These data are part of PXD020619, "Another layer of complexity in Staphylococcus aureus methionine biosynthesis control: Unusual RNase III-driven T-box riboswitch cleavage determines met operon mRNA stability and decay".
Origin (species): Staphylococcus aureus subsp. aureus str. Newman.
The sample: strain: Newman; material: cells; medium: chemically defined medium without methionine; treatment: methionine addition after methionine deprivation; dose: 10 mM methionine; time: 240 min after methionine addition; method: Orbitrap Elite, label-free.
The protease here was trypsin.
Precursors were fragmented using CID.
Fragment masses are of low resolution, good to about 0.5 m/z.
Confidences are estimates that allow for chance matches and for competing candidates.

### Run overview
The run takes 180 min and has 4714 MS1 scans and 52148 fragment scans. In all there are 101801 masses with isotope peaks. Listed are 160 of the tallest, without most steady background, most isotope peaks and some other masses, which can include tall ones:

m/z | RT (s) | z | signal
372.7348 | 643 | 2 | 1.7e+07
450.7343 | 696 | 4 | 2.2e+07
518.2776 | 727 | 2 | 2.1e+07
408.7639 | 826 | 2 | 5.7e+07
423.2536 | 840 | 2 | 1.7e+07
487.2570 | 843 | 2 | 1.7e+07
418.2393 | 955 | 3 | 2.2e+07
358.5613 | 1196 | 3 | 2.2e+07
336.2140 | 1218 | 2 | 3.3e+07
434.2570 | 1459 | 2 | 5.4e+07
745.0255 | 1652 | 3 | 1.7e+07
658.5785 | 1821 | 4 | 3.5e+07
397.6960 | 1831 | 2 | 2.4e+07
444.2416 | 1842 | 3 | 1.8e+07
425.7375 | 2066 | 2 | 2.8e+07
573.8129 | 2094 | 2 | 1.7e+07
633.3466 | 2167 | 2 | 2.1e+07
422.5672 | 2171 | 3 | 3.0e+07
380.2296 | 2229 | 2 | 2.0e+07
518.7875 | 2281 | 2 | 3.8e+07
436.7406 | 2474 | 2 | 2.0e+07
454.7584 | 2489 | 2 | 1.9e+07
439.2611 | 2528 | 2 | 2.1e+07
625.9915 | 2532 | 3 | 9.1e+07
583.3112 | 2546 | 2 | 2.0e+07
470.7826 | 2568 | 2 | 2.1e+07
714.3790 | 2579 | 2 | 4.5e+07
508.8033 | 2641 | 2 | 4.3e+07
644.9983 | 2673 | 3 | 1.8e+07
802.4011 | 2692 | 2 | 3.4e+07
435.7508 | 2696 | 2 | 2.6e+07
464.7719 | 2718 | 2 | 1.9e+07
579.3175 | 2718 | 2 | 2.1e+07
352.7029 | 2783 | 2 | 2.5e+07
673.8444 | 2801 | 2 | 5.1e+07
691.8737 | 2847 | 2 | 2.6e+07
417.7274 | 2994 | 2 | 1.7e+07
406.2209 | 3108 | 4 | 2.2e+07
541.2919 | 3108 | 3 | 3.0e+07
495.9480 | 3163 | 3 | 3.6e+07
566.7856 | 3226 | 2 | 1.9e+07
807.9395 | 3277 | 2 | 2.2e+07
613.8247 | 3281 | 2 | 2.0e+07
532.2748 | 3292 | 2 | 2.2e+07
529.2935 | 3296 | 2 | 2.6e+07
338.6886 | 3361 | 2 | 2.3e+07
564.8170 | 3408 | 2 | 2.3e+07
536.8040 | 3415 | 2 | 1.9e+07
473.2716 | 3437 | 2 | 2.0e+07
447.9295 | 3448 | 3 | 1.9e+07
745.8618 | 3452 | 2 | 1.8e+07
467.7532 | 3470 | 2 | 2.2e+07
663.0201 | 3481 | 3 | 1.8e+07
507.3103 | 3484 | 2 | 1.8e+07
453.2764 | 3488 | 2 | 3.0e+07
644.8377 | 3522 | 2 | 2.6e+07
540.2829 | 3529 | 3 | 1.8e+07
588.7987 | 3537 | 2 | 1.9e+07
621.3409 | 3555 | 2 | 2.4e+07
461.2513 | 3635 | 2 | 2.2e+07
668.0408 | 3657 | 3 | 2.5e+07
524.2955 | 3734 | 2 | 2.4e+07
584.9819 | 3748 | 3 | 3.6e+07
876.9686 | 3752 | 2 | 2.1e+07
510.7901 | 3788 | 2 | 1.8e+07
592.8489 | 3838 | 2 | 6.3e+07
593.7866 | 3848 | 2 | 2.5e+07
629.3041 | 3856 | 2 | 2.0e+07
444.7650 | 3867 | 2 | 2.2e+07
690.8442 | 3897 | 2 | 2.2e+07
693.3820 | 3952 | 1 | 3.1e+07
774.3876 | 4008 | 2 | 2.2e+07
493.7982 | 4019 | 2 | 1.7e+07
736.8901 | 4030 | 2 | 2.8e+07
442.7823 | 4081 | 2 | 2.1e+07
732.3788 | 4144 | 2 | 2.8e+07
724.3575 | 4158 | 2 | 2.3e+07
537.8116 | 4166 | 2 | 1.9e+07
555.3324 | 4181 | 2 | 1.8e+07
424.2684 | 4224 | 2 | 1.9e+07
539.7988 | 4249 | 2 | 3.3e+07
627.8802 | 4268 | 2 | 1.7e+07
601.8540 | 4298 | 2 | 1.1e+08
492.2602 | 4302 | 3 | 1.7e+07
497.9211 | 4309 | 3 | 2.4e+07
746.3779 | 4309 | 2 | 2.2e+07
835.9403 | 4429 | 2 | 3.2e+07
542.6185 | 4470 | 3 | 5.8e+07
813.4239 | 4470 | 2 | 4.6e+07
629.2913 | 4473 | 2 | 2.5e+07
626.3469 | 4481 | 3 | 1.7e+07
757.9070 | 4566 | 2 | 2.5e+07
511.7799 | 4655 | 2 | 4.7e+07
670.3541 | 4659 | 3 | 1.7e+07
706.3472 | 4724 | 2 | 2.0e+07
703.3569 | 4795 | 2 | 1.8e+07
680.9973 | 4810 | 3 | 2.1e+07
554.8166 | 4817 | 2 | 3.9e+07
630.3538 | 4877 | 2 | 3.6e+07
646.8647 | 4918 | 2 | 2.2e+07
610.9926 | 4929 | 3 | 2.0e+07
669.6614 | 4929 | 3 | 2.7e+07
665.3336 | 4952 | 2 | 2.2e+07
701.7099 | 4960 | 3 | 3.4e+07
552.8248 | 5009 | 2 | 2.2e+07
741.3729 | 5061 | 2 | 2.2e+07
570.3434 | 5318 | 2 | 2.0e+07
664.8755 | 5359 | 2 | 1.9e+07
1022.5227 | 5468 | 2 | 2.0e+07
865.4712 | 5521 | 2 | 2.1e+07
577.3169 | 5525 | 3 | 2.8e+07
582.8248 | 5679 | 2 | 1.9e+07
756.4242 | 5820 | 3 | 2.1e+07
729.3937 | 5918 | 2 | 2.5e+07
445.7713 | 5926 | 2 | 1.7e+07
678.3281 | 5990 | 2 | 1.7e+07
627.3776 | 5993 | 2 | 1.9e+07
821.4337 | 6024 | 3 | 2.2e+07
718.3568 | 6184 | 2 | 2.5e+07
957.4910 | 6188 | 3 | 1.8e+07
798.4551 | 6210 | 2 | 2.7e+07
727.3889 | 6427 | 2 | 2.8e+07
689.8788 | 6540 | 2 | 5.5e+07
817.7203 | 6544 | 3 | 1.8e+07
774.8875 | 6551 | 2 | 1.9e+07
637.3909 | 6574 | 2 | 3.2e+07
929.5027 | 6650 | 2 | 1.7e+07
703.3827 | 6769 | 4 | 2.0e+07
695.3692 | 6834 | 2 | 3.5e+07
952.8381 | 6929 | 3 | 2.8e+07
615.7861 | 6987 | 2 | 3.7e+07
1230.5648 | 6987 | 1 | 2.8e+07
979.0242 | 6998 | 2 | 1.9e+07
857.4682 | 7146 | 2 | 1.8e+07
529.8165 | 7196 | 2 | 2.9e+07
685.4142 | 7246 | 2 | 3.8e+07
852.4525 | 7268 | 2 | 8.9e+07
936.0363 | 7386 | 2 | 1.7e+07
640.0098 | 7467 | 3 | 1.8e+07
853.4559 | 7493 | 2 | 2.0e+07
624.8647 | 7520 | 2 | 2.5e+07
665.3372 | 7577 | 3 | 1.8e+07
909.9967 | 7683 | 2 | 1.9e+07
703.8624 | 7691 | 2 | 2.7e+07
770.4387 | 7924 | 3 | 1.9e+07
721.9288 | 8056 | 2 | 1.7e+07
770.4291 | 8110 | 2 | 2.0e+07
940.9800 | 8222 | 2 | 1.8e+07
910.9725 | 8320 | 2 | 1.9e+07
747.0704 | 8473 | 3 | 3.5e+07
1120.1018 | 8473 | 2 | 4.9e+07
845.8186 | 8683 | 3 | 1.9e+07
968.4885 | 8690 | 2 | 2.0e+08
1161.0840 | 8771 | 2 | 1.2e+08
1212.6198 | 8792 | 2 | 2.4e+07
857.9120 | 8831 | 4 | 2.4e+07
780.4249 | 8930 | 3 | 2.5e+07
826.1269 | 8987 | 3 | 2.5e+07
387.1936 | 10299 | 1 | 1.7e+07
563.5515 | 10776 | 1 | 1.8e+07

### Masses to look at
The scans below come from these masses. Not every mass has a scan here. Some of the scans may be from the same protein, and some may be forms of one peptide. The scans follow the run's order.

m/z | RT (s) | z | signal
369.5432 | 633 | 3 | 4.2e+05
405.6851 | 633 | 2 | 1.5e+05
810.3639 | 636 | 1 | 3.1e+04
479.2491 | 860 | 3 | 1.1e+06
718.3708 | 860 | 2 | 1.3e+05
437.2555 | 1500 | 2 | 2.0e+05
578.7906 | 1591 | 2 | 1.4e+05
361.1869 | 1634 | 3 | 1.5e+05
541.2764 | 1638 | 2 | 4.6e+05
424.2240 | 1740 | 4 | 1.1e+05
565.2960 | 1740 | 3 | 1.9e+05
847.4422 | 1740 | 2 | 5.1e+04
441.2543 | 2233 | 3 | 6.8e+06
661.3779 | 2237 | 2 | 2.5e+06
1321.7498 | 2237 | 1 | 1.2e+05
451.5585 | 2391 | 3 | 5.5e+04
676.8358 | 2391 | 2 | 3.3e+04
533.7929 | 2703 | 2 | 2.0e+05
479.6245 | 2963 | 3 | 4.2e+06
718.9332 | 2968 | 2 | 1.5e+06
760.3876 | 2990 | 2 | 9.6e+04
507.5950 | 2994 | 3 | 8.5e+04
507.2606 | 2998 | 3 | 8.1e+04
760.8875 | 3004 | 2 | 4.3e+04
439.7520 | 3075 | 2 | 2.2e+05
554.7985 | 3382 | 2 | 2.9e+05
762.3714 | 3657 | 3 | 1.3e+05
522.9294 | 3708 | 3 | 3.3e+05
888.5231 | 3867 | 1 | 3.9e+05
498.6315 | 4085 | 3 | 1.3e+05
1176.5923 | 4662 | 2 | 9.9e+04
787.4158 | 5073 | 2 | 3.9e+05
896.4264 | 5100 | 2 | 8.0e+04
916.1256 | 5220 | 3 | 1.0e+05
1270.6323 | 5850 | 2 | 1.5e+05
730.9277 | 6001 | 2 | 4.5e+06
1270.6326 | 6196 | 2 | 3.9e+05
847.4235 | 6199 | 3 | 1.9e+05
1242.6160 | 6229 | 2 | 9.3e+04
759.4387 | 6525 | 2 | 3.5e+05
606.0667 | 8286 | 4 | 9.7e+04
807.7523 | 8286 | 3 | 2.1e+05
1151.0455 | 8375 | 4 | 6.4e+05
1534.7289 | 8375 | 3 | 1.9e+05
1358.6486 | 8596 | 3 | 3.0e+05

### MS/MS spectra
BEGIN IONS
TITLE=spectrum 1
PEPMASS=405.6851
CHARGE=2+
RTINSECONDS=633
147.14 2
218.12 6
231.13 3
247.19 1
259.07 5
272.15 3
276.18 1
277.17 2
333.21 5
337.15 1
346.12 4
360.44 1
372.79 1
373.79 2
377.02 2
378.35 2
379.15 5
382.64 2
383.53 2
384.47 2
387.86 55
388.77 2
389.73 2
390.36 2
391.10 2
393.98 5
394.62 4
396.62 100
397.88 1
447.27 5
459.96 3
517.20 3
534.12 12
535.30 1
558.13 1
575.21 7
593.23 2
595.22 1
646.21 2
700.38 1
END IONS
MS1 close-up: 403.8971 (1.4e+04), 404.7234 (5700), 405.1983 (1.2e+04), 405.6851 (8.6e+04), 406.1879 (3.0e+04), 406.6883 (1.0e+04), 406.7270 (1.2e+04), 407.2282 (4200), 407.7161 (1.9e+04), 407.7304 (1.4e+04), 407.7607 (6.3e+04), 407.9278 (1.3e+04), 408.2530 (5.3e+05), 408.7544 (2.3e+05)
Fragment assignments:
* 396.62 = parent-H2O++
* 534.12 = y5
* 575.21 = b5-H2O
* 218.12 = y2
* 447.27 = y4
* 333.21 = y3
* 259.07 = b2-H2O
* 346.12 = b3-H2O
* 517.20 = y5-NH3
* 646.21 = b6-H2O
* 535.30 = y5 M+1
Sequences that fit:
1. EFSNDAK | very high, 99%

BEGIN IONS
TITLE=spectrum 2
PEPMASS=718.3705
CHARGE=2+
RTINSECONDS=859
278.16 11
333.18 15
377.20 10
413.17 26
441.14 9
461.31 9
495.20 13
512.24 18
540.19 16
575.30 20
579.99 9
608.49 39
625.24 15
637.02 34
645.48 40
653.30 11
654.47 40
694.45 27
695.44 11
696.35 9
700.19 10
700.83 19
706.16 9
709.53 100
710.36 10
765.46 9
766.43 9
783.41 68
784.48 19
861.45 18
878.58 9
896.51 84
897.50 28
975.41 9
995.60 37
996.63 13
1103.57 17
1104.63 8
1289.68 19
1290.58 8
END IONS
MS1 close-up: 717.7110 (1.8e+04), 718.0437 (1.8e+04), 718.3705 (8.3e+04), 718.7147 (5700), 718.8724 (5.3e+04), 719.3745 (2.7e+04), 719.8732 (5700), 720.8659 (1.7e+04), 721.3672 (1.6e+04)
Fragment assignments:
* 709.53 = parent-H2O++
* 896.51 = y8
* 783.41 = y7
* 645.48 = b12++
* 608.49 = y11++
* 995.60 = y9
* 637.02 = y12++
* 897.50 = y8 M+1
* 694.45 = y6-H2O
* 413.17 = a4
* 575.30 = y5
* 1289.68 = b12
* 784.48 = y7 M+1
* 861.45 = b8
* 512.24 = a5
* 1103.57 = b10
* 540.19 = b5
* 333.18 = y3
* 996.63 = y9 M+1
* 653.30 = b6
* 695.44 = y6-H2O M+1
* 278.16 = b3
* 579.99 = y10++
* 975.41 = b9
* 765.46 = y7-H2O
* 441.14 = b4
* 878.58 = y8-H2O
* 461.31 = y4
* 1290.58 = b12 M+1
* 1104.63 = b10 M+1
Sequences that fit:
1. YGGYVLAHNKGEK | very high, 99%

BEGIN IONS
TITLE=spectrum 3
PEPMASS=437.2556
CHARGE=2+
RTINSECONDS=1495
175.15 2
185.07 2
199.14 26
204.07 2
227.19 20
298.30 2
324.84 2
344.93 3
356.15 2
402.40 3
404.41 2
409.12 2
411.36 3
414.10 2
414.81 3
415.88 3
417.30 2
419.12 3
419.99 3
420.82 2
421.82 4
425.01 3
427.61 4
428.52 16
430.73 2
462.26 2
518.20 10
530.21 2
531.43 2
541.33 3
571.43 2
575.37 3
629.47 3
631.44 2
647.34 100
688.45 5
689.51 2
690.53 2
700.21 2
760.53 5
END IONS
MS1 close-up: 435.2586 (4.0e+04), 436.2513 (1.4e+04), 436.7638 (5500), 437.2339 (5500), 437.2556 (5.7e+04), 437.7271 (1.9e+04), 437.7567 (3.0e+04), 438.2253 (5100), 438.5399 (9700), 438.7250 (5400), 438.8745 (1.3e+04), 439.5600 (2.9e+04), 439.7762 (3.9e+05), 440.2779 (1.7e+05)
Fragment assignments:
* 647.34 = y5
* 199.14 = a2
* 227.19 = b2
* 428.52 = parent-H2O++
* 518.20 = y4
* 760.53 = y6
* 629.47 = y5-H2O
* 356.15 = b3
Sequences that fit:
1. LLEDQKK | very low, 35%
2. something unlisted | moderate, 65%

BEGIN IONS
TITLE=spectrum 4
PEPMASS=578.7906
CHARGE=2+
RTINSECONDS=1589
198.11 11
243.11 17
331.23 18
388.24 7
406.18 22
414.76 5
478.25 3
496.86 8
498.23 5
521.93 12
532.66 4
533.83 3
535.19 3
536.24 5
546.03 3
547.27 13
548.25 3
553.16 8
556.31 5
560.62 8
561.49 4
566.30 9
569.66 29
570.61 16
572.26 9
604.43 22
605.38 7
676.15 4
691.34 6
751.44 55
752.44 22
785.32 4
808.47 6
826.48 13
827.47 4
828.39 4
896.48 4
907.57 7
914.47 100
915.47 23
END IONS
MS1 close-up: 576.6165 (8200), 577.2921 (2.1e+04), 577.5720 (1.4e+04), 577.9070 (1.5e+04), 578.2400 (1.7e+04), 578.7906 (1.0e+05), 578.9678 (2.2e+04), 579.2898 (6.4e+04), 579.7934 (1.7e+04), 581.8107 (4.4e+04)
Fragment assignments:
* 914.47 = y8
* 751.44 = y7
* 569.66 = parent-H2O++
* 915.47 = y8 M+1
* 406.18 = b3
* 752.44 = y7 M+1
* 604.43 = y6
* 331.23 = y3
* 243.11 = b2
* 547.27 = y5
* 826.48 = b7
* 521.93 = y9++
* 553.16 = b4
* 388.24 = b3-H2O
* 605.38 = y6 M+1
* 808.47 = b7-H2O
* 536.24 = b4-NH3
* 896.48 = y8-H2O
* 827.47 = b7 M+1
* 548.25 = y5 M+1
* 535.19 = b4-H2O
Sequences that fit:
1. (+57.02)-GKYFGTDGVR | moderate, 80%
2. GK(+57.02)YFGTDGVR | very low, 5%
3. something unlisted | very low, 15%
Too few site-determining ions to place the modification firmly.

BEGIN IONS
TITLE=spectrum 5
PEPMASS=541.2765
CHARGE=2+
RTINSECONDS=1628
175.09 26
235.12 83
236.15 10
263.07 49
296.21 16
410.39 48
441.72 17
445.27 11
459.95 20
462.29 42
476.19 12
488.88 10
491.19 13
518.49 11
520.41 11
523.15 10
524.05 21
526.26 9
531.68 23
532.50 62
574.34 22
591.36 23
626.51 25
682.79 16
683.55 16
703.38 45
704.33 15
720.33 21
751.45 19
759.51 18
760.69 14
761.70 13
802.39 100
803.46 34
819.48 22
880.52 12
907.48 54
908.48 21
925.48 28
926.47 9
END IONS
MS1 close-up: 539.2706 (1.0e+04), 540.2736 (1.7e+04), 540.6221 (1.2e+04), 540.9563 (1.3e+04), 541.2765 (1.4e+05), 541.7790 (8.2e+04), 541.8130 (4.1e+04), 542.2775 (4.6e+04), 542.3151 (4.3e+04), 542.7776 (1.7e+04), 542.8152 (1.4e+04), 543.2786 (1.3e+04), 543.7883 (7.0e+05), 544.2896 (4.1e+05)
Fragment assignments:
* 802.39 = y6-NH3
* 235.12 = a2
* 532.50 = parent-H2O++
* 907.48 = b7
* 263.07 = b2
* 410.39 = y6++
* 703.38 = y5-NH3
* 462.29 = y3
* 803.46 = y6-NH3 M+1
* 175.09 = y1
* 591.36 = y4
* 819.48 = y6
* 574.34 = y4-NH3
* 908.48 = b7 M+1
* 720.33 = y5
* 459.95 = y7++
* 751.45 = b6
* 296.21 = y4++
* 704.33 = y5-NH3 M+1
* 491.19 = b4
* 445.27 = y3-NH3
Sequences that fit:
1. YVVEEMRR | very high, 99%

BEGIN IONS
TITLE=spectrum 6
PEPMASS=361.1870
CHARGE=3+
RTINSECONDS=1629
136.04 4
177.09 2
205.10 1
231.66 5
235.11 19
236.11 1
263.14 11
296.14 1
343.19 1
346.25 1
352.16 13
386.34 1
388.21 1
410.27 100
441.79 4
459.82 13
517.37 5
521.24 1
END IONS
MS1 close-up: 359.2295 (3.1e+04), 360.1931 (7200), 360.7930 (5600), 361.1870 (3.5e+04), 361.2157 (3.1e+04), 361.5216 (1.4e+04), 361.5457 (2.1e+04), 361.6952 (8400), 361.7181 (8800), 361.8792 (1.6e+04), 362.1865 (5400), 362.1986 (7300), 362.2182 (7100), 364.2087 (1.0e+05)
Same neutral mass as scan 5, in a different charge state and at about the same time. The peaks in common include scan 5's b2, y6++ and y7++.
Fragment assignments:
* 410.27 = y6++
* 235.11 = a2
* 459.82 = y7++
* 352.16 = y5-NH3++ or y5-H2O++
* 263.14 = b2
* 231.66 = y3++
Sequences that fit:
1. YVVEEMRR | very high, 98%

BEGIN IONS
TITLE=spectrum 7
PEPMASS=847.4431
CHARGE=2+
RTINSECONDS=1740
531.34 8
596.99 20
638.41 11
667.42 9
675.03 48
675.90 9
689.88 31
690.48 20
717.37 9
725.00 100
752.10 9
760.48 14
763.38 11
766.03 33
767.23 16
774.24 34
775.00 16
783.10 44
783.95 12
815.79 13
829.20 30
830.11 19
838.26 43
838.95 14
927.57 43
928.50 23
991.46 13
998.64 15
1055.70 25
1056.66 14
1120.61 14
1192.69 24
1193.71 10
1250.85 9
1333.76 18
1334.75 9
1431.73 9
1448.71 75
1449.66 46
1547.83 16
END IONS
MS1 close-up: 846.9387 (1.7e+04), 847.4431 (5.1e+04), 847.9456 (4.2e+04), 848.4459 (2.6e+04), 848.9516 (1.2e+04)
Fragment assignments:
* 725.00 = b12++
* 1448.71 = b12
* 1449.66 = b12 M+1
* 838.26 = parent-H2O++
* 689.88 = y11++
* 1333.76 = b11
* 1547.83 = b13
* 1120.61 = b9
* 991.46 = b8
* 763.38 = b6
* 1250.85 = y10
* 1431.73 = b12-NH3
* 1334.75 = b11 M+1
* 667.42 = b11++
Sequences that fit:
1. VTDKYRVEENVDVK | very high, 99%

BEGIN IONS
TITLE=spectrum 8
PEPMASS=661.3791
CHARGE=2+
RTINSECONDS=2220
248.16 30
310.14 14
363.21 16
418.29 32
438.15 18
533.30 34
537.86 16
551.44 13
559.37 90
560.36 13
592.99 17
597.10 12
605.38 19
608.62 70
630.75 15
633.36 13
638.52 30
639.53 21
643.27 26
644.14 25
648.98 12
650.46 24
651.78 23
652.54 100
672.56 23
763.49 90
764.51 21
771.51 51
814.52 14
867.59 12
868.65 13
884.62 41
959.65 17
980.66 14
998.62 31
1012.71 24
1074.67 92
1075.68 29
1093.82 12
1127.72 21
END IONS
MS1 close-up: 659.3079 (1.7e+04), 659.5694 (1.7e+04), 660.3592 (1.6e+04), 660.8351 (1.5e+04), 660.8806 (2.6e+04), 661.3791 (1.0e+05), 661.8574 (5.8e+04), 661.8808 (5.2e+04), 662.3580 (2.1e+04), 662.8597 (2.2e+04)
Fragment assignments:
* 652.54 = parent-H2O++
* 1074.67 = b10
* 763.49 = b7
* 559.37 = y5
* 771.51 = y7
* 884.62 = y8
* 533.30 = b5-H2O
* 248.16 = y2
* 1075.68 = b10 M+1
* 1012.71 = y9
* 650.46 = b6
* 672.56 = y6
* 764.51 = b7 M+1
* 1127.72 = y10
* 438.15 = b4
* 959.65 = b9
* 592.99 = y11++
* 363.21 = y3
* 537.86 = b10++
* 310.14 = b3
* 560.36 = y5 M+1
* 551.44 = b5
* 633.36 = b6-NH3
* 867.59 = y8-NH3
Sequences that fit:
1. HGDKIVLPVDTK | very high, 99%

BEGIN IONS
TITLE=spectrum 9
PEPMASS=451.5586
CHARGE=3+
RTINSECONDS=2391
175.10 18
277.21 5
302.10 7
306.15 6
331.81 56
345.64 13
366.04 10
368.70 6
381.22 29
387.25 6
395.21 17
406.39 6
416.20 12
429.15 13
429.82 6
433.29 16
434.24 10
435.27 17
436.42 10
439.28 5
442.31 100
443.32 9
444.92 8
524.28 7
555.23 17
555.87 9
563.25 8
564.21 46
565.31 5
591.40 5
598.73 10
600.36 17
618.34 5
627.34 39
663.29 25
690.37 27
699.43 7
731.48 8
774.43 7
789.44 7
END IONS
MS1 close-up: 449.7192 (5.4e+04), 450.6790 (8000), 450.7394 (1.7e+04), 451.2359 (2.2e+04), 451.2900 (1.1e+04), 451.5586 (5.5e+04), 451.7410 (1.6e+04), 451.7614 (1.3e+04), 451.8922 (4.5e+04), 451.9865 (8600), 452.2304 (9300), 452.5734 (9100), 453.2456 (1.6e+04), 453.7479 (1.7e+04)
Fragment assignments:
* 331.81 = y5++
* 564.21 = y4
* 627.34 = y10++
* 690.37 = b6
* 663.29 = y5
* 175.10 = y1
* 435.27 = y3
* 395.21 = b7++
* 345.64 = b6++
* 598.73 = y9++
* 524.28 = b9++
* 789.44 = b7
* 306.15 = y2
* 591.40 = b5
* 618.34 = y10-H2O++
* 565.31 = y4 M+1
Sequences that fit:
1. VGDRYVVEEMR | very high, 99%

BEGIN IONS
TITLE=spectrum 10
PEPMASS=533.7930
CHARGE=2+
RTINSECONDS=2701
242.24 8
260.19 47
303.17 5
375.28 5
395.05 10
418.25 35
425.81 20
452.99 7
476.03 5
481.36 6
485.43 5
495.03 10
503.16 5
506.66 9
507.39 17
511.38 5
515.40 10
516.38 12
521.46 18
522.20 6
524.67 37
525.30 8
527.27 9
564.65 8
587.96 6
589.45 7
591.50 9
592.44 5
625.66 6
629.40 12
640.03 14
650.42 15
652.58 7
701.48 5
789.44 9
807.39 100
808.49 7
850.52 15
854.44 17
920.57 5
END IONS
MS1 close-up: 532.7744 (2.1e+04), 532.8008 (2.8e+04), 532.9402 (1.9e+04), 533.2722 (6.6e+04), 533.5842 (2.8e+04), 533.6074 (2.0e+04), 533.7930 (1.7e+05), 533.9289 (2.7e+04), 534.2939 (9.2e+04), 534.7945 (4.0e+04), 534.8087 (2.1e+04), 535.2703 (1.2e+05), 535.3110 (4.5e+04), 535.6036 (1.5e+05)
Fragment assignments:
* 807.39 = b7
* 260.19 = y2
* 524.67 = parent-H2O++
* 425.81 = y7++
* 850.52 = y7
* 650.42 = y5
* 789.44 = b7-H2O
* 242.24 = y2-H2O
* 808.49 = b7 M+1
* 920.57 = b8
* 375.28 = y3
* 485.43 = y4-H2O
Sequences that fit:
1. SESIFKDLK | very high, 99%

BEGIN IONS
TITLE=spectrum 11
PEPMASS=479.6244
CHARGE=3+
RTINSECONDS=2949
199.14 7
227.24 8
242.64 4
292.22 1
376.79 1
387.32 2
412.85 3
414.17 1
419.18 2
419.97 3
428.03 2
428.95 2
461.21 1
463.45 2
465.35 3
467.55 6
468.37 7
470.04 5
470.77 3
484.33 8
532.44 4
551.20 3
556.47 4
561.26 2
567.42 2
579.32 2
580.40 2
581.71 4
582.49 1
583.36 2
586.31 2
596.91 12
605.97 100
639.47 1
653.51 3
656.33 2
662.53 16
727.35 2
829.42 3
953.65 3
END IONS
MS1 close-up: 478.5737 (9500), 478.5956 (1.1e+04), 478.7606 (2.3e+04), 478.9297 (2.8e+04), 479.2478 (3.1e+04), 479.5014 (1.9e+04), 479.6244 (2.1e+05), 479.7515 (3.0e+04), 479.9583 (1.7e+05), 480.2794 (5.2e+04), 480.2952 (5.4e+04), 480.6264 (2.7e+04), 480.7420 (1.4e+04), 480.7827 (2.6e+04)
Fragment assignments:
* 605.97 = y11++
* 662.53 = y12++
* 596.91 = y11-H2O++
* 484.33 = y4
* 227.24 = b2
* 199.14 = a2
* 468.37 = b9-H2O++
* 556.47 = y10++
* 953.65 = b9
* 653.51 = y12-H2O++
* 465.35 = b4-NH3
* 412.85 = b8++
Sequences that fit:
1. ILVRPSGTEPLVR | very high, 99%

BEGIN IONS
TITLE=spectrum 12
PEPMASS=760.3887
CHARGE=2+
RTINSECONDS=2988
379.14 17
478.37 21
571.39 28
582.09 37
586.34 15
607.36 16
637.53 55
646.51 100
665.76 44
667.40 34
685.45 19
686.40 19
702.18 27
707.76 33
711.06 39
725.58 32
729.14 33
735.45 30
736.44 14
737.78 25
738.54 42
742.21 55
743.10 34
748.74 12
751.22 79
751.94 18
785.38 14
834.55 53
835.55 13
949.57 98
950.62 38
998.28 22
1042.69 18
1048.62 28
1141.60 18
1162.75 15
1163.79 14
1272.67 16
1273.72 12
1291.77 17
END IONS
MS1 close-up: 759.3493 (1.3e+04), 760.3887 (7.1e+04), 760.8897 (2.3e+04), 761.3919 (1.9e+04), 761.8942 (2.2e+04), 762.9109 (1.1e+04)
Fragment assignments:
* 646.51 = y11++
* 949.57 = y8
* 751.22 = parent-H2O++
* 834.55 = y7
* 711.06 = y12++
* 950.62 = y8 M+1
* 582.09 = y10++
* 735.45 = y6
* 571.39 = b5
* 1048.62 = y9
* 478.37 = y4
* 686.40 = b6
* 1042.69 = b9
* 1141.60 = b10
* 1291.77 = y11
* 379.14 = y3
* 607.36 = y5
* 1272.67 = b11
* 1162.75 = y10
* 785.38 = b7
* 736.44 = y6 M+1
* 1163.79 = y10 M+1
* 835.55 = y7 M+1
Sequences that fit:
1. VEENVDVKEVMTK | very high, 99%

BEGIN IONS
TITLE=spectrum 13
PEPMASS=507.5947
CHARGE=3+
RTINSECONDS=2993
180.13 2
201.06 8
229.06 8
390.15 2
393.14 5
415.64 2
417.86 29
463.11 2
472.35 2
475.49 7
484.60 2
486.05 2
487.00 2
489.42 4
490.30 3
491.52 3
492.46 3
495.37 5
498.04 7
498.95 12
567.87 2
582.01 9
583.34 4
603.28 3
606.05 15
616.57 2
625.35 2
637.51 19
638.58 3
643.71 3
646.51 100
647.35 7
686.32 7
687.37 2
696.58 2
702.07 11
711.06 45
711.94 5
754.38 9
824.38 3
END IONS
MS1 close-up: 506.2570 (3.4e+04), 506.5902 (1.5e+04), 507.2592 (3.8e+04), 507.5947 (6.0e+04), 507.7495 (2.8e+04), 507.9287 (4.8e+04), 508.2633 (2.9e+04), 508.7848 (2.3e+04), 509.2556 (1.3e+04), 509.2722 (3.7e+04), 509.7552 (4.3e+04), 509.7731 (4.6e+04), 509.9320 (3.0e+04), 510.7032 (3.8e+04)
Fragment assignments:
* 646.51 = y11++
* 711.06 = y12++
* 417.86 = y7++
* 702.07 = y12-H2O++
* 582.01 = y10++
* 201.06 = a2
* 229.06 = b2
* 475.49 = y8++
* 686.32 = b6
* 393.14 = b7++
Sequences that fit:
1. VEENVDVKEVMTK with an M+1 precursor | very high, 99%

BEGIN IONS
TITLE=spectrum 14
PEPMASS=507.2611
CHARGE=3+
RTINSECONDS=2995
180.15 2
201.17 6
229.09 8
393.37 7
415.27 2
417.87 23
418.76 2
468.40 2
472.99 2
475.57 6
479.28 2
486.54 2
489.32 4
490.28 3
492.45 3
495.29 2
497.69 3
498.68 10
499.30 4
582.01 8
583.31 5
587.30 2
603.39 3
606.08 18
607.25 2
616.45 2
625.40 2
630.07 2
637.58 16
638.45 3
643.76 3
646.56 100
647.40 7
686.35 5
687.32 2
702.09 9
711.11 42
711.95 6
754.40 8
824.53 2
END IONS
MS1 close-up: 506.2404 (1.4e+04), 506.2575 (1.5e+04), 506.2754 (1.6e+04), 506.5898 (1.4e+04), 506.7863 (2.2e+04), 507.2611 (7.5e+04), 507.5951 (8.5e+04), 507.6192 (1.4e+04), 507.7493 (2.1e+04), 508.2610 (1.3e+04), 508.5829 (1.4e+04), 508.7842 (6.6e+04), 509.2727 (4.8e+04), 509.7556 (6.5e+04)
Same neutral mass as scan 12, in a different charge state and at about the same time. Shared peaks include that scan's b6, y10++, y11++ and y12++.
Fragment assignments:
* 646.56 = y11++
* 711.11 = y12++
* 417.87 = y7++
* 702.09 = y12-H2O++
* 229.09 = b2
* 582.01 = y10++
* 393.37 = b7++
* 201.17 = a2
* 686.35 = b6
Sequences that fit:
1. VEENVDVKEVMTK | very high, 99%

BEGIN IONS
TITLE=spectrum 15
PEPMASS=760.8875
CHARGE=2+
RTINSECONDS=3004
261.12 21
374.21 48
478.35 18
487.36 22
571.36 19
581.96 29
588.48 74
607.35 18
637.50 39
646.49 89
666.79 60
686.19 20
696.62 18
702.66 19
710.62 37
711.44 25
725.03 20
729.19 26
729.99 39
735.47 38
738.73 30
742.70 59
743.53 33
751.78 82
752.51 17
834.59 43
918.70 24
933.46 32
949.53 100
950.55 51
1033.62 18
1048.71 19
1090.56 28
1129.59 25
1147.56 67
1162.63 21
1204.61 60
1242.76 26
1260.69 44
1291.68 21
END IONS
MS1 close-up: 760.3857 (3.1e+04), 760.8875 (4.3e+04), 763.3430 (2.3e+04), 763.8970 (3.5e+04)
Fragment assignments:
* 949.53 = y8
* 646.49 = y11++
* 751.78 = parent-H2O++
* 950.55 = y8 M+1
* 834.59 = y7
* 735.47 = y6
* 581.96 = y10++
* 1291.68 = y11
* 1162.63 = y10
* 686.19 = b6
* 571.36 = b5
* 1048.71 = y9
* 607.35 = y5
* 478.35 = y4
Sequences that fit:
1. VEENVDVKEVMTK with an M+1 precursor | very high, 99%

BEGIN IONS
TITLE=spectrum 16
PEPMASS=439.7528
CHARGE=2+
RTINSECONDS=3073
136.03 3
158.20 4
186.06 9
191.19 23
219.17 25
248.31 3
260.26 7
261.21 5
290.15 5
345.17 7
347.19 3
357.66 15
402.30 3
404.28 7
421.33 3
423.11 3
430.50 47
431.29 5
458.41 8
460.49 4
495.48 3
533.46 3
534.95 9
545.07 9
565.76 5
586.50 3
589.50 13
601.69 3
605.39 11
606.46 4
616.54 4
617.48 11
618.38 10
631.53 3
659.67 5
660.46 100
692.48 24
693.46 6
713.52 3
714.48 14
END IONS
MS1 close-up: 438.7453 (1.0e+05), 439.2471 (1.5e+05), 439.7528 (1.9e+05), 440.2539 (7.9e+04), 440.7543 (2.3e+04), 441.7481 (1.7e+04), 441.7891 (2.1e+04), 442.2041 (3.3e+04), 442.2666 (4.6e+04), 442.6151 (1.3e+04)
Fragment assignments: -
Sequences that fit: unassigned

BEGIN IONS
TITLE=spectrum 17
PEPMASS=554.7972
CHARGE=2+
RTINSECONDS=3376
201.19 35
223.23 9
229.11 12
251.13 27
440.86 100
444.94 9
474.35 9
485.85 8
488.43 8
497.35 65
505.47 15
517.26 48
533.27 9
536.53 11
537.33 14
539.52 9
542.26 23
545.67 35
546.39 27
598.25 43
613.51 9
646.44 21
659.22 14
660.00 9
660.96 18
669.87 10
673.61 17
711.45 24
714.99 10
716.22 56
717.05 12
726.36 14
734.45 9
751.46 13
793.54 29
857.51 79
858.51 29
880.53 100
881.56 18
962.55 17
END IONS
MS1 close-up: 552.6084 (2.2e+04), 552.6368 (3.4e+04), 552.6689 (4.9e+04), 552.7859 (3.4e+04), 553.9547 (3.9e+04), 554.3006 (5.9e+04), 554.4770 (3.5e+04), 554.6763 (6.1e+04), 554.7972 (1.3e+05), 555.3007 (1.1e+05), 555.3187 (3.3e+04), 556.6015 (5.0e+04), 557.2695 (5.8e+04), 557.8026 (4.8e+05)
Fragment assignments:
* 880.53 = y7
* 440.86 = y7++
* 497.35 = y8++
* 517.26 = y4
* 545.67 = parent-H2O++
* 201.19 = a2
* 793.54 = y6
* 646.44 = y5
* 881.56 = y7 M+1
* 962.55 = b8
* 229.11 = b2
Sequences that fit:
1. DISFEKLEK | high, 95%

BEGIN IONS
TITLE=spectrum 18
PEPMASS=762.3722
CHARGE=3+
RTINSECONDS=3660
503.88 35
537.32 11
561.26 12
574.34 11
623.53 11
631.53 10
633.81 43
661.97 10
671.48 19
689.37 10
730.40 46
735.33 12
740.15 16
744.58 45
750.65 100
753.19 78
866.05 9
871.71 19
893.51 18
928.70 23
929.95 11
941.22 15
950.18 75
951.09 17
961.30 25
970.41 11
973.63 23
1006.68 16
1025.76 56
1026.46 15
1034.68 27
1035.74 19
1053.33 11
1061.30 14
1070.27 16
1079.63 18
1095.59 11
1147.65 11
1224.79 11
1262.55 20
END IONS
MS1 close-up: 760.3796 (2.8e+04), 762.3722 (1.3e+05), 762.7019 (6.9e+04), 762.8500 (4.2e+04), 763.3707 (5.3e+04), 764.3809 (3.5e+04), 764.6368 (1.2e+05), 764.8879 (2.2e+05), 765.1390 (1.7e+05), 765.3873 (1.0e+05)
Fragment assignments:
* 1025.76 = b18-H2O++
* 730.40 = a7
* 503.88 = y9++
* 1034.68 = b18++
* 928.70 = y16++
* 871.71 = y15++
* 893.51 = y8
* 1070.27 = b19++ or y19-H2O++
* 1006.68 = y9
* 561.26 = y10++
* 970.41 = b17++
* 631.53 = b11-H2O++
Sequences that fit:
1. QSTINTIKYDDLGMDKDEAK | high, 90%

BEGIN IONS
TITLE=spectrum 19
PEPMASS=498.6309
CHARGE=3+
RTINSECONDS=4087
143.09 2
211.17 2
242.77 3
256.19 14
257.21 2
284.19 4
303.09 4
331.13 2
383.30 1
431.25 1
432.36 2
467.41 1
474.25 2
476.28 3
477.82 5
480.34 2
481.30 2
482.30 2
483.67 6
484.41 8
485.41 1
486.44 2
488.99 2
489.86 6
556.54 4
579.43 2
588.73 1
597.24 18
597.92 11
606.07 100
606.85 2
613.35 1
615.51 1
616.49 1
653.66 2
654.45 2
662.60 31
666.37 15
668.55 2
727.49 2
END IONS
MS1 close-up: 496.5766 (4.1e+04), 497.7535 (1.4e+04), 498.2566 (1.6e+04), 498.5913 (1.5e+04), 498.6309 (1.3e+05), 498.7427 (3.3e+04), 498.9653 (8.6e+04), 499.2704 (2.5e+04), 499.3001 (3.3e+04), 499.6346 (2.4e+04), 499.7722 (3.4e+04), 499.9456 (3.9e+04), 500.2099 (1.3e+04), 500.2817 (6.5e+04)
Relative to scan 11, this peptide measures about 57.02 Da heavier. The peaks in common include scan 11's y4, y10++, y11++ and y12++. Moved by the same mass: scan 11's b2 to 284.19.
Fragment assignments:
* 606.07 = y11++
* 662.60 = y12++
* 597.24 = y11-H2O++ or y11-NH3++
* 256.19 = a2 or y2-H2O
* 484.41 = y4
* 556.54 = y10++
* 284.19 = b2
* 242.77 = y4++
* 143.09 = a1
* 485.41 = y4 M+1
Sequences that fit:
1. (+57.02)-ILVRPSGTEPLVR | high, 85%
2. something unlisted | very low, 15%

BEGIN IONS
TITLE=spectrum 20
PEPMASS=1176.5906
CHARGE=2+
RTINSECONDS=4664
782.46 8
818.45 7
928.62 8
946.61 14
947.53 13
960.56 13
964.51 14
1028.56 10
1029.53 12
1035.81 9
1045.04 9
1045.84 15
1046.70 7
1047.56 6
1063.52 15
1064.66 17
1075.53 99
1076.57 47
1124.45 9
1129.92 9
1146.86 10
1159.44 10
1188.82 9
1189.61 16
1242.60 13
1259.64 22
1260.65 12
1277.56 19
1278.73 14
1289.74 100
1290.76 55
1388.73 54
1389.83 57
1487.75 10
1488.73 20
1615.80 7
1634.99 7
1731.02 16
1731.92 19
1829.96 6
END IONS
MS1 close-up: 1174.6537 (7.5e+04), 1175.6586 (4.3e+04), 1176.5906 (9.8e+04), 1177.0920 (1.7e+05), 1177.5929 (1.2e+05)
Fragment assignments:
* 1289.74 = y12
* 1075.53 = y10
* 1389.83 = y13 M+1
* 1290.76 = y12 M+1
* 1388.73 = y13
* 1076.57 = y10 M+1
* 1259.64 = b12-H2O
* 1488.73 = b14-H2O
* 1731.92 = y16 M+1
* 1277.56 = b12
* 1731.02 = y16
* 1063.52 = b10
* 1278.73 = b12 M+1
* 964.51 = b9
* 960.56 = y9
* 1487.75 = y14
* 1188.82 = y11
* 1615.80 = y15
* 1634.99 = b15
* 1829.96 = y17
Sequences that fit:
1. TYSGNVDQVVTIDNQQSALTAK | high, 90%

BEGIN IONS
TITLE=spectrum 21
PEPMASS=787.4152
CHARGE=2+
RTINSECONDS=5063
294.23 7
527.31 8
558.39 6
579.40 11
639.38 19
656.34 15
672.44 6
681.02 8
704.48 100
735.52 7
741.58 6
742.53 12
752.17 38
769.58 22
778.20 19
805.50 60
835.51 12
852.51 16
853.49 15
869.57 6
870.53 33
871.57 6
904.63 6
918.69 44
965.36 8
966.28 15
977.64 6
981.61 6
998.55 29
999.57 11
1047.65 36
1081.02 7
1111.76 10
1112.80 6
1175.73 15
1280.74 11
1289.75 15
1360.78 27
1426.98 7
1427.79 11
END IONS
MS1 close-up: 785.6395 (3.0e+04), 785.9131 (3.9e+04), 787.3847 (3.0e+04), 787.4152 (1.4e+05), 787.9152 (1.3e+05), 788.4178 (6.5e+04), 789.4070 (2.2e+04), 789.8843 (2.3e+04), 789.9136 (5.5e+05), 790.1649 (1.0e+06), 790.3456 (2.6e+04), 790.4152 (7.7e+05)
Fragment assignments:
* 704.48 = y6
* 805.50 = y7
* 918.69 = y8
* 1047.65 = y9
* 870.53 = b8
* 1360.78 = y12
* 769.58 = b7
* 639.38 = b6-NH3
* 852.51 = b8-H2O
* 1289.75 = y11
* 656.34 = b6
* 1175.73 = y10
* 579.40 = y10-H2O++
* 1280.74 = b12
* 1427.79 = b13
* 681.02 = y12++
* 527.31 = b5
* 294.23 = y2
* 871.57 = b8 M+1
* 741.58 = a7
Sequences that fit:
1. (+57.02)-GVANQELTPELAFK | low, 60%
2. something unlisted | low, 40%

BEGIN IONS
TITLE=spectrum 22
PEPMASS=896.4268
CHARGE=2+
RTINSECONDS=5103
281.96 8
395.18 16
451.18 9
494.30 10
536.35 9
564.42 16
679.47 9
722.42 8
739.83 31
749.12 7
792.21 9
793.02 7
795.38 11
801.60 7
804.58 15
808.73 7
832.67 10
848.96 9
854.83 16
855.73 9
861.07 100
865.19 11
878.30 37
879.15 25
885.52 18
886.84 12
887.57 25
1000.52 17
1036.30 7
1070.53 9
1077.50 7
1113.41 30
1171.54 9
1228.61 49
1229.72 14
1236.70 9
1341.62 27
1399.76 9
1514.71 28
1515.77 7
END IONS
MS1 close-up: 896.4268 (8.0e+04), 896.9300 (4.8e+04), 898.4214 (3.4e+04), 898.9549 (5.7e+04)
Fragment assignments:
* 861.07 = y14++
* 1228.61 = y10
* 739.83 = y12++
* 1514.71 = b13
* 1341.62 = y11
* 887.57 = parent-H2O++
* 885.52 = y7
* 1000.52 = y8
* 564.42 = b5
* 804.58 = y13++
* 1229.72 = y10 M+1
* 679.47 = b6
* 1399.76 = b12
* 451.18 = b4
* 536.35 = a5
* 1171.54 = b10
* 1070.53 = b9
* 722.42 = y6
* 1515.77 = b13 M+1
* 749.12 = b13-H2O++
Sequences that fit:
1. AIEHLDIDYTEVDMK | very high, 99%

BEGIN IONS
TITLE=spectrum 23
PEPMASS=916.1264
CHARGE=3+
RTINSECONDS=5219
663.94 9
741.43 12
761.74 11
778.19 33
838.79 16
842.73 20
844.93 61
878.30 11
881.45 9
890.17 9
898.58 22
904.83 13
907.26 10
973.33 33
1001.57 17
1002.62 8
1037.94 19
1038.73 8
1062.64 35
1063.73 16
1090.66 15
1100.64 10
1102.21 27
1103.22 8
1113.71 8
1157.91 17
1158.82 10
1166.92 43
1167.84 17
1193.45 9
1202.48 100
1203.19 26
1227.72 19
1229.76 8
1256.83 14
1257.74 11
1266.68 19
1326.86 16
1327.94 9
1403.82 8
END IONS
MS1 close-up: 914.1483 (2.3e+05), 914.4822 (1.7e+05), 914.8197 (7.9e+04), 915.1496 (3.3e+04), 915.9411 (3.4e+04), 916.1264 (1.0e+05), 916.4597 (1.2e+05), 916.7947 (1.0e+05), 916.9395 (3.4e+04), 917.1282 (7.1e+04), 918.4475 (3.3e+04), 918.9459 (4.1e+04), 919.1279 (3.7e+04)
Fragment assignments:
* 1202.48 = y20++
* 1166.92 = y19++
* 1062.64 = y8
* 778.19 = y19+++
* 973.33 = y16++
* 1102.21 = y18++
* 1037.94 = y17++
* 1063.73 = y8 M+1
* 878.30 = y22+++
* 881.45 = b8-H2O
* 1113.71 = b10
Sequences that fit:
1. NTKAEEEPTILNSEKPEENWLFK | high, 90%

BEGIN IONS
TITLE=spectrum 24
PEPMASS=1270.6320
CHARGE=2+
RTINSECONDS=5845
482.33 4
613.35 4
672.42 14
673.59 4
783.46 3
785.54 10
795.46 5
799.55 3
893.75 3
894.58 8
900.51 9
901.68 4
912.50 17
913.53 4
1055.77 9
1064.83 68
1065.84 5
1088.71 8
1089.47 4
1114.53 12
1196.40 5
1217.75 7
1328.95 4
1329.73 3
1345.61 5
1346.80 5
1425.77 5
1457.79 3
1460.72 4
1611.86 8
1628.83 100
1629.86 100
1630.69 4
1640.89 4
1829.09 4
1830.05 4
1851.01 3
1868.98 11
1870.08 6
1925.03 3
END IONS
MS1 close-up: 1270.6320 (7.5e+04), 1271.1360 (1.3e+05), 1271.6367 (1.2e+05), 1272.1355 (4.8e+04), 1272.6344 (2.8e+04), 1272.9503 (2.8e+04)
Fragment assignments: -
Sequences that fit: unidentified

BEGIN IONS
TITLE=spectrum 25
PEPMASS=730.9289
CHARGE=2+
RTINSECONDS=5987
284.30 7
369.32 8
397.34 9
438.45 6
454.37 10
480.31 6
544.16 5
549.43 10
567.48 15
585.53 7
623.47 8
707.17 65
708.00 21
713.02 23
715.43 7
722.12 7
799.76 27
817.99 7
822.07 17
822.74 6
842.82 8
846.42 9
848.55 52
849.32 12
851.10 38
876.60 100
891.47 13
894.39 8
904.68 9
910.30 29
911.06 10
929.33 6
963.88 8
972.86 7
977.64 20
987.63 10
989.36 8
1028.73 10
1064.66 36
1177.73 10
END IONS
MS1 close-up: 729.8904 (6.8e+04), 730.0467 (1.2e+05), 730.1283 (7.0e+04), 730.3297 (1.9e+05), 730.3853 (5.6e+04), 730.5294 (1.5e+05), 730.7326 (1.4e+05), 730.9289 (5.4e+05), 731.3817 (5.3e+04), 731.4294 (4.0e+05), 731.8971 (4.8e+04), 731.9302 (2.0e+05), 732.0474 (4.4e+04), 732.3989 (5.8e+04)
Fragment assignments:
* 876.60 = y8
* 1064.66 = y10
* 977.64 = y9
* 567.48 = b6-H2O
* 1177.73 = y11
* 397.34 = b4
* 623.47 = y5
* 369.32 = a4
* 284.30 = b3
* 722.12 = parent-H2O++
* 585.53 = b6
* 480.31 = y9-H2O++
Sequences that fit:
1. LGIISTPGVAYLTR | high, 90%

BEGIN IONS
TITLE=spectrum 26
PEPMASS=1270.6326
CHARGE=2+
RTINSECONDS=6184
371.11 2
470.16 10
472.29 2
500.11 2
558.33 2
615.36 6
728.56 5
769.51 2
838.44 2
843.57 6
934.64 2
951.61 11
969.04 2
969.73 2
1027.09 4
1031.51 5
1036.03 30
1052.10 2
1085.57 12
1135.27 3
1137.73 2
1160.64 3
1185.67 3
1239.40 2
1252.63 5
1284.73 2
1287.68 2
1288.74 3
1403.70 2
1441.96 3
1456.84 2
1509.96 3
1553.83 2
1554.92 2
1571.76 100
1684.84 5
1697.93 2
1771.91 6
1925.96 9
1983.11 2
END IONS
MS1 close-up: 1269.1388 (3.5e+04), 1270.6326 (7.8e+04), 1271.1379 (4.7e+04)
Fragment assignments:
* 1571.76 = y15
* 1036.03 = y20++
* 1085.57 = y21++
* 951.61 = b9-H2O
* 470.16 = b4
* 1925.96 = b18
* 615.36 = y6
* 843.57 = y8
* 1771.91 = y17
* 1684.84 = y16
* 1031.51 = y10
* 1252.63 = b12
* 728.56 = y7
* 1027.09 = y20-H2O++
* 1135.27 = y22++
* 1160.64 = y11
* 1288.74 = y12
* 1509.96 = b14
* 1185.67 = y23++
* 1697.93 = b16
* 769.51 = b7
* 1553.83 = y15-H2O
* 1403.70 = y13
* 1137.73 = b11
* 969.73 = b9
* 1456.84 = y14-H2O
* 1554.92 = y15-H2O M+1
* 1983.11 = b19
* 558.33 = y5
* 838.44 = b8-H2O
Sequences that fit:
1. (+57.02)-ITVVPSDSIPADQEGMDIGPNTVK | high, 85%
2. something unlisted | very low, 15%

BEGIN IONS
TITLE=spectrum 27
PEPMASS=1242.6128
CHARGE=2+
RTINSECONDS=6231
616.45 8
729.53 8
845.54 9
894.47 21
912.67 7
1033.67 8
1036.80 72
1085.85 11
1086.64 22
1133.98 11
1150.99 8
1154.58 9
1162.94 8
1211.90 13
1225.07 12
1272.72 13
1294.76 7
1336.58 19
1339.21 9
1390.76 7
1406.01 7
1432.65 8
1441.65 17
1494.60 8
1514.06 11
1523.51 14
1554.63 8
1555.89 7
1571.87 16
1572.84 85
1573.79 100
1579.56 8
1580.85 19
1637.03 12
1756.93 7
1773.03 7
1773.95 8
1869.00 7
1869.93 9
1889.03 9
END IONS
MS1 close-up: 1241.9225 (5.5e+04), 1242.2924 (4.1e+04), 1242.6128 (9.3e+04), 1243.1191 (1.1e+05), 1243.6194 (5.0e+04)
Fragment assignments:
* 1573.79 = y15 M+1
* 1572.84 = y15
* 1036.80 = y20++
* 894.47 = b9-H2O
* 1272.72 = y12-NH3
* 1085.85 = y21++
* 1869.93 = y18-H2O
* 1773.95 = y17 M+1
* 729.53 = y7
* 1554.63 = y15-H2O
* 616.45 = y6
* 1869.00 = b18
* 912.67 = b9
* 1773.03 = y17
* 1555.89 = y15-NH3
Sequences that fit:
1. ITVVPSDSIPADQEGMDIGPN(+0.98)TVK | moderate, 80%
2. something unlisted | very low, 20%

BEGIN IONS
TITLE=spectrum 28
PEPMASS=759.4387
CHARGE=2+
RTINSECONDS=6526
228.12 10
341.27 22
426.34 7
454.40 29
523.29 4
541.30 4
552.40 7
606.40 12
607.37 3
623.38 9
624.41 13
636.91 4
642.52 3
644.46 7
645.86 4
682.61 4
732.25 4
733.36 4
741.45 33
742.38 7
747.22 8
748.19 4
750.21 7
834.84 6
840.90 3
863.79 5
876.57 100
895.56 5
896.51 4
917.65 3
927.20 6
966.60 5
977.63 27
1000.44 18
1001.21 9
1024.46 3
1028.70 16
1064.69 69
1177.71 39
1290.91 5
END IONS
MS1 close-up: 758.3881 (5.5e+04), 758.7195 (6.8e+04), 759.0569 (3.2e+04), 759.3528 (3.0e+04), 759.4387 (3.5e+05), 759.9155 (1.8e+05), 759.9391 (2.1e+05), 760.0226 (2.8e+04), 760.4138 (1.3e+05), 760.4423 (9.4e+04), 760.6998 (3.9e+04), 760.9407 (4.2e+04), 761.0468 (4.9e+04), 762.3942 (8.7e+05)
Relative to scan 25, this peptide measures about 57.02 Da heavier. Recurring here: scan 25's y5, y8, y9, y10 and y11. Shifted by that mass: scan 25's b3 to 341.27, b4 to 454.40, b6 to 642.52.
Fragment assignments:
* 876.57 = y8
* 1064.69 = y10
* 1177.71 = y11
* 454.40 = b4
* 977.63 = y9
* 341.27 = b3
* 624.41 = b6-H2O
* 606.40 = y5-NH3
* 228.12 = b2
* 623.38 = y5
* 552.40 = y4
* 426.34 = a4
* 1290.91 = y12
* 966.60 = b10
* 895.56 = b9
* 541.30 = b5
* 645.86 = y12++
* 636.91 = y12-H2O++
* 523.29 = b5-H2O
* 642.52 = b6
* 607.37 = y5-NH3 M+1
Sequences that fit:
1. (+57.02)-LGIISTPGVAYLTR | moderate, 70%
2. something unlisted | very low, 30%

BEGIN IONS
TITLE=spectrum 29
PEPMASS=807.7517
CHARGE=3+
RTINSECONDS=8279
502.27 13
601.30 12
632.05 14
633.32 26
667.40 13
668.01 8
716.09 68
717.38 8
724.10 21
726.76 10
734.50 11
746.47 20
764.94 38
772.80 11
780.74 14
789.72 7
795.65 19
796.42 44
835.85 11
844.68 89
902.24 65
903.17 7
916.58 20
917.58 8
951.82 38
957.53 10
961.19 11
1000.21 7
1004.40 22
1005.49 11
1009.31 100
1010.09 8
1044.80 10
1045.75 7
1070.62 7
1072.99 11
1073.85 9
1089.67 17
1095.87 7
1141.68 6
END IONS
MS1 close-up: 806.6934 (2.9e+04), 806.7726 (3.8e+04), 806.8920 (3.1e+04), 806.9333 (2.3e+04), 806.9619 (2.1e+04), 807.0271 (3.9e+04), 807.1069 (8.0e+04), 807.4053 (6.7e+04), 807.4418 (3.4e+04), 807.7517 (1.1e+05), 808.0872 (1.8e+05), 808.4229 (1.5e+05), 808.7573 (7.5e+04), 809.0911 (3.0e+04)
Fragment assignments:
* 1009.31 = y18++
* 844.68 = y15++
* 716.09 = y19+++
* 902.24 = y16++
* 764.94 = y20+++
* 951.82 = y17++
* 633.32 = y5
* 724.10 = y13++
* 916.58 = y8
* 746.47 = y6
* 780.74 = y14++
* 632.05 = y11++
* 502.27 = b4-H2O
* 667.40 = y12++
* 601.30 = b5-H2O
* 1072.99 = y19++
* 734.50 = b6
* 1044.80 = y9
* 957.53 = b8-H2O
* 917.58 = y8 M+1
* 717.38 = b6-NH3
* 1070.62 = b9-H2O
* 1000.21 = y18-H2O++
* 1045.75 = y9 M+1
* 1141.68 = b10-H2O
Sequences that fit:
1. EFKDVDQLLASMQGILSENKR | very high, 99%

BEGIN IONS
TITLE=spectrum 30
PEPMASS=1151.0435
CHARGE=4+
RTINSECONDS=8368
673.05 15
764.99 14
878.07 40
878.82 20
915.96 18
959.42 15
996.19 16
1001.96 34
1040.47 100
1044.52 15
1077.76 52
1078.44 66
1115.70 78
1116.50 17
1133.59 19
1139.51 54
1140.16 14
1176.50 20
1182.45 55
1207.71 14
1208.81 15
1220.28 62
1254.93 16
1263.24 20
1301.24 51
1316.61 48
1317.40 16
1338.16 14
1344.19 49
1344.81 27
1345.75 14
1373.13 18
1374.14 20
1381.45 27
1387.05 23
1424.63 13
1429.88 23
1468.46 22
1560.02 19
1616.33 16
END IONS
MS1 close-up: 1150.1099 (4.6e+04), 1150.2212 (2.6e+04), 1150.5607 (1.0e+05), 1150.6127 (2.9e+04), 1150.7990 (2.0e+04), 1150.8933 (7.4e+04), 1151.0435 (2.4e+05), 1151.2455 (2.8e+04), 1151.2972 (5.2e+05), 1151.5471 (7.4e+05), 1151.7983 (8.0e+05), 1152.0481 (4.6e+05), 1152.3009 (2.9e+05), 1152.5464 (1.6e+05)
Fragment assignments:
* 1115.70 = y29+++
* 1077.76 = y28+++
* 1316.61 = y23++
* 878.07 = y23+++
* 1001.96 = y26+++
* 1344.81 = y11
* 915.96 = y24+++
* 1373.13 = y24++
* 673.05 = y11++
* 1044.52 = y9
* 764.99 = y20+++
* 1345.75 = y11 M+1
* 1207.71 = y10
Sequences that fit:
1. LSDEQENEIEALLDQENPELPRPVGNDIVHYSDYFEGAQK | low, 60%
2. something unlisted | low, 40%

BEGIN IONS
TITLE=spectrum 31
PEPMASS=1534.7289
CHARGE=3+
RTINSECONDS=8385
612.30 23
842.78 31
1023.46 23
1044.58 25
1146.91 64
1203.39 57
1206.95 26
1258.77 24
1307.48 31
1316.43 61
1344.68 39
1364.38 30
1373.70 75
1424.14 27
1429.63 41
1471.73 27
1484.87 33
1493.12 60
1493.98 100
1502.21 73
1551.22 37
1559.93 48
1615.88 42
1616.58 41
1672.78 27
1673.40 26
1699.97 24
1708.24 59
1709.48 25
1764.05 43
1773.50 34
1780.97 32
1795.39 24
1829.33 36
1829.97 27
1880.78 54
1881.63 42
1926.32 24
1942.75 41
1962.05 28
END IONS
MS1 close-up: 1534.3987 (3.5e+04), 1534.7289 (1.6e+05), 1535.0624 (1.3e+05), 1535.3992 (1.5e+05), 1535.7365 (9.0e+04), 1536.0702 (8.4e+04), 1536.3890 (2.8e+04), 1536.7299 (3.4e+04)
Fragment assignments:
* 1373.70 = y24++
* 1502.21 = y26++
* 1146.91 = b20-H2O++ or y20++
* 1708.24 = y30++
* 1880.78 = b33++
* 1559.93 = y27++
* 1942.75 = y17
* 1616.58 = y28++
* 1344.68 = y11
* 1829.33 = y32++
* 1484.87 = b13
* 842.78 = y7
* 1424.14 = y37-H2O+++ or y37-NH3+++
* 1672.78 = y29++
* 1044.58 = y9
* 1258.77 = b11
Sequences that fit:
1. LSDEQENEIEALLDQENPELPRPVGN(+0.98)DIVHYSDYFEGAQK | low, 60%
2. LSDEQENEIEALLDQEN(+0.98)PELPRPVGNDIVHYSDYFEGAQK | very low, 20%
3. something unlisted | very low, 20%
Too few site-determining ions to place the modification firmly.

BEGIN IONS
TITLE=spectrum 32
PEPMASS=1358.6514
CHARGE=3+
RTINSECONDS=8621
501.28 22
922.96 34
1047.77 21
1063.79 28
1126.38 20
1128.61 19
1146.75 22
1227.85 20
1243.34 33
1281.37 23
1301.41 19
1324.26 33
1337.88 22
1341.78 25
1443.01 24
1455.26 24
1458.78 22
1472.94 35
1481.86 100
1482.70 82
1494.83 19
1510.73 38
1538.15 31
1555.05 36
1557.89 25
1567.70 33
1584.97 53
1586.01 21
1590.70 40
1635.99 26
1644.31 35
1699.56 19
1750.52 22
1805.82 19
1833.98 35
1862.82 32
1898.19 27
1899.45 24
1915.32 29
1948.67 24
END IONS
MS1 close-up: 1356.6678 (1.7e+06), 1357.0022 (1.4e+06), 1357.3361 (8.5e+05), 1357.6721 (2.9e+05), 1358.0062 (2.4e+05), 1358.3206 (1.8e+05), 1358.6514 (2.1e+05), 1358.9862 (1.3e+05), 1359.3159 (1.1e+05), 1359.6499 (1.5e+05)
Fragment assignments: -
Sequences that fit: none found

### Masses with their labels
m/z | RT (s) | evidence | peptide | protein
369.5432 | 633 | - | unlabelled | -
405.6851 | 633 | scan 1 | EFSNDAK | pgk
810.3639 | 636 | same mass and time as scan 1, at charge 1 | EFSNDAK | pgk
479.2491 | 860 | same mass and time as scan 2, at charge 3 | YGGYVLAHNKGEK | glmM
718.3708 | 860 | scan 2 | YGGYVLAHNKGEK | glmM
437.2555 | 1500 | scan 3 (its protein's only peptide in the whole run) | LLEDQKK (only a guess) | Uncharacterized protein (J7SBH3), if the peptide is right (rests on one peptide)
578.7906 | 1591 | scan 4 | (+57.02)-GKYFGTDGVR (site uncertain) | glmM
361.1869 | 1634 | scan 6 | YVVEEMRR | glmM
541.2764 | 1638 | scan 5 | YVVEEMRR | glmM
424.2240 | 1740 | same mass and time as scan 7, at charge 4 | VTDKYRVEENVDVK | glmM
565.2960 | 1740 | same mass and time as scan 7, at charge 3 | VTDKYRVEENVDVK | glmM
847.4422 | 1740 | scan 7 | VTDKYRVEENVDVK | glmM
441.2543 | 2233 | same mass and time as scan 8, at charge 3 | HGDKIVLPVDTK | pgk
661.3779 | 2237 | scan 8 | HGDKIVLPVDTK | pgk
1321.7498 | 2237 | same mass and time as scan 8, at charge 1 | HGDKIVLPVDTK | pgk
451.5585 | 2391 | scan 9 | VGDRYVVEEMR | glmM
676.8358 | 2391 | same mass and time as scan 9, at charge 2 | VGDRYVVEEMR | glmM
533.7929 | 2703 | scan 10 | SESIFKDLK | Uncharacterized protein (A0A0H3KIQ0)
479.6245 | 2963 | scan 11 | ILVRPSGTEPLVR | glmM
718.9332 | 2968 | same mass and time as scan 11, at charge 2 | ILVRPSGTEPLVR | glmM
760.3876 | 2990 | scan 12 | VEENVDVKEVMTK | glmM
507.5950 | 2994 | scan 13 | VEENVDVKEVMTK with an M+1 precursor | glmM
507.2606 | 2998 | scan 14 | VEENVDVKEVMTK | glmM
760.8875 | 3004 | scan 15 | VEENVDVKEVMTK with an M+1 precursor | glmM
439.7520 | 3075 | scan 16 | unlabelled | -
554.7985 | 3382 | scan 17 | DISFEKLEK | Uncharacterized protein (A0A0H3KIQ0)
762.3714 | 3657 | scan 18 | QSTINTIKYDDLGMDKDEAK | Uncharacterized protein (A0A0H3KIQ0)
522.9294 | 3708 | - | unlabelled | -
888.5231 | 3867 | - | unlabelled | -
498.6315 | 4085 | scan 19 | (+57.02)-ILVRPSGTEPLVR | glmM
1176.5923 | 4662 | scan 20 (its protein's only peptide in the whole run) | TYSGNVDQVVTIDNQQSALTAK | sraP (rests on one peptide)
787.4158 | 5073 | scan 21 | (+57.02)-GVANQELTPELAFK (uncertain) | glmM, if the peptide is right
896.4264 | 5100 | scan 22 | AIEHLDIDYTEVDMK | Uncharacterized protein (A0A0H3KIQ0)
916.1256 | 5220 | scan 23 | NTKAEEEPTILNSEKPEENWLFK | SAV0324
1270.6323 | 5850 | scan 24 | unlabelled | -
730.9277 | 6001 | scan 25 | LGIISTPGVAYLTR | glmM
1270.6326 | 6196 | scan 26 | (+57.02)-ITVVPSDSIPADQEGMDIGPNTVK | pgk
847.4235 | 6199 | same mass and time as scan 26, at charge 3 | (+57.02)-ITVVPSDSIPADQEGMDIGPNTVK | pgk
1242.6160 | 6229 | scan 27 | ITVVPSDSIPADQEGMDIGPN(+0.98)TVK (uncertain) | pgk, if the peptide is right
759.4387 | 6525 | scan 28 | (+57.02)-LGIISTPGVAYLTR (uncertain) | glmM, if the peptide is right
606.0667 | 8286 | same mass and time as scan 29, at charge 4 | EFKDVDQLLASMQGILSENKR | nrdR
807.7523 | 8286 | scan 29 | EFKDVDQLLASMQGILSENKR | nrdR
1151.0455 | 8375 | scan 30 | LSDEQENEIEALLDQENPELPRPVGNDIVHYSDYFEGAQK (uncertain) | glmM, if the peptide is right
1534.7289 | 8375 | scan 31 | LSDEQENEIEALLDQENPELPRPVGN(+0.98)DIVHYSDYFEGAQK (uncertain) | glmM, if the peptide is right
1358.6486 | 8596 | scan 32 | unlabelled | -

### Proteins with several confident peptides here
- Scans 1, 8 and 26: 3 peptides of Phosphoglycerate kinase (pgk, A6QF82). These scans cover residues 258-269 and 273-303 of its 396 residues. Scan 27 may belong here too.
- Scans 2, 4, 5, 6, 7, 9, 11, 12, 13, 14, 15, 19 and 25: 8 peptides of Phosphoglucosamine mutase (glmM, A6QJ02). These scans cover residues 2-11, 29-41, 76-89, 308-319, 380-398 and 409-421 of its 451 residues. Scans 21, 28, 30 and 31 may belong here too.
- Scans 10, 17, 18 and 22: 4 peptides of Uncharacterized protein (NWMN_2356, A0A0H3KIQ0). These scans cover residues 52-71, 77-85, 98-112 and 127-135 of its 151 residues.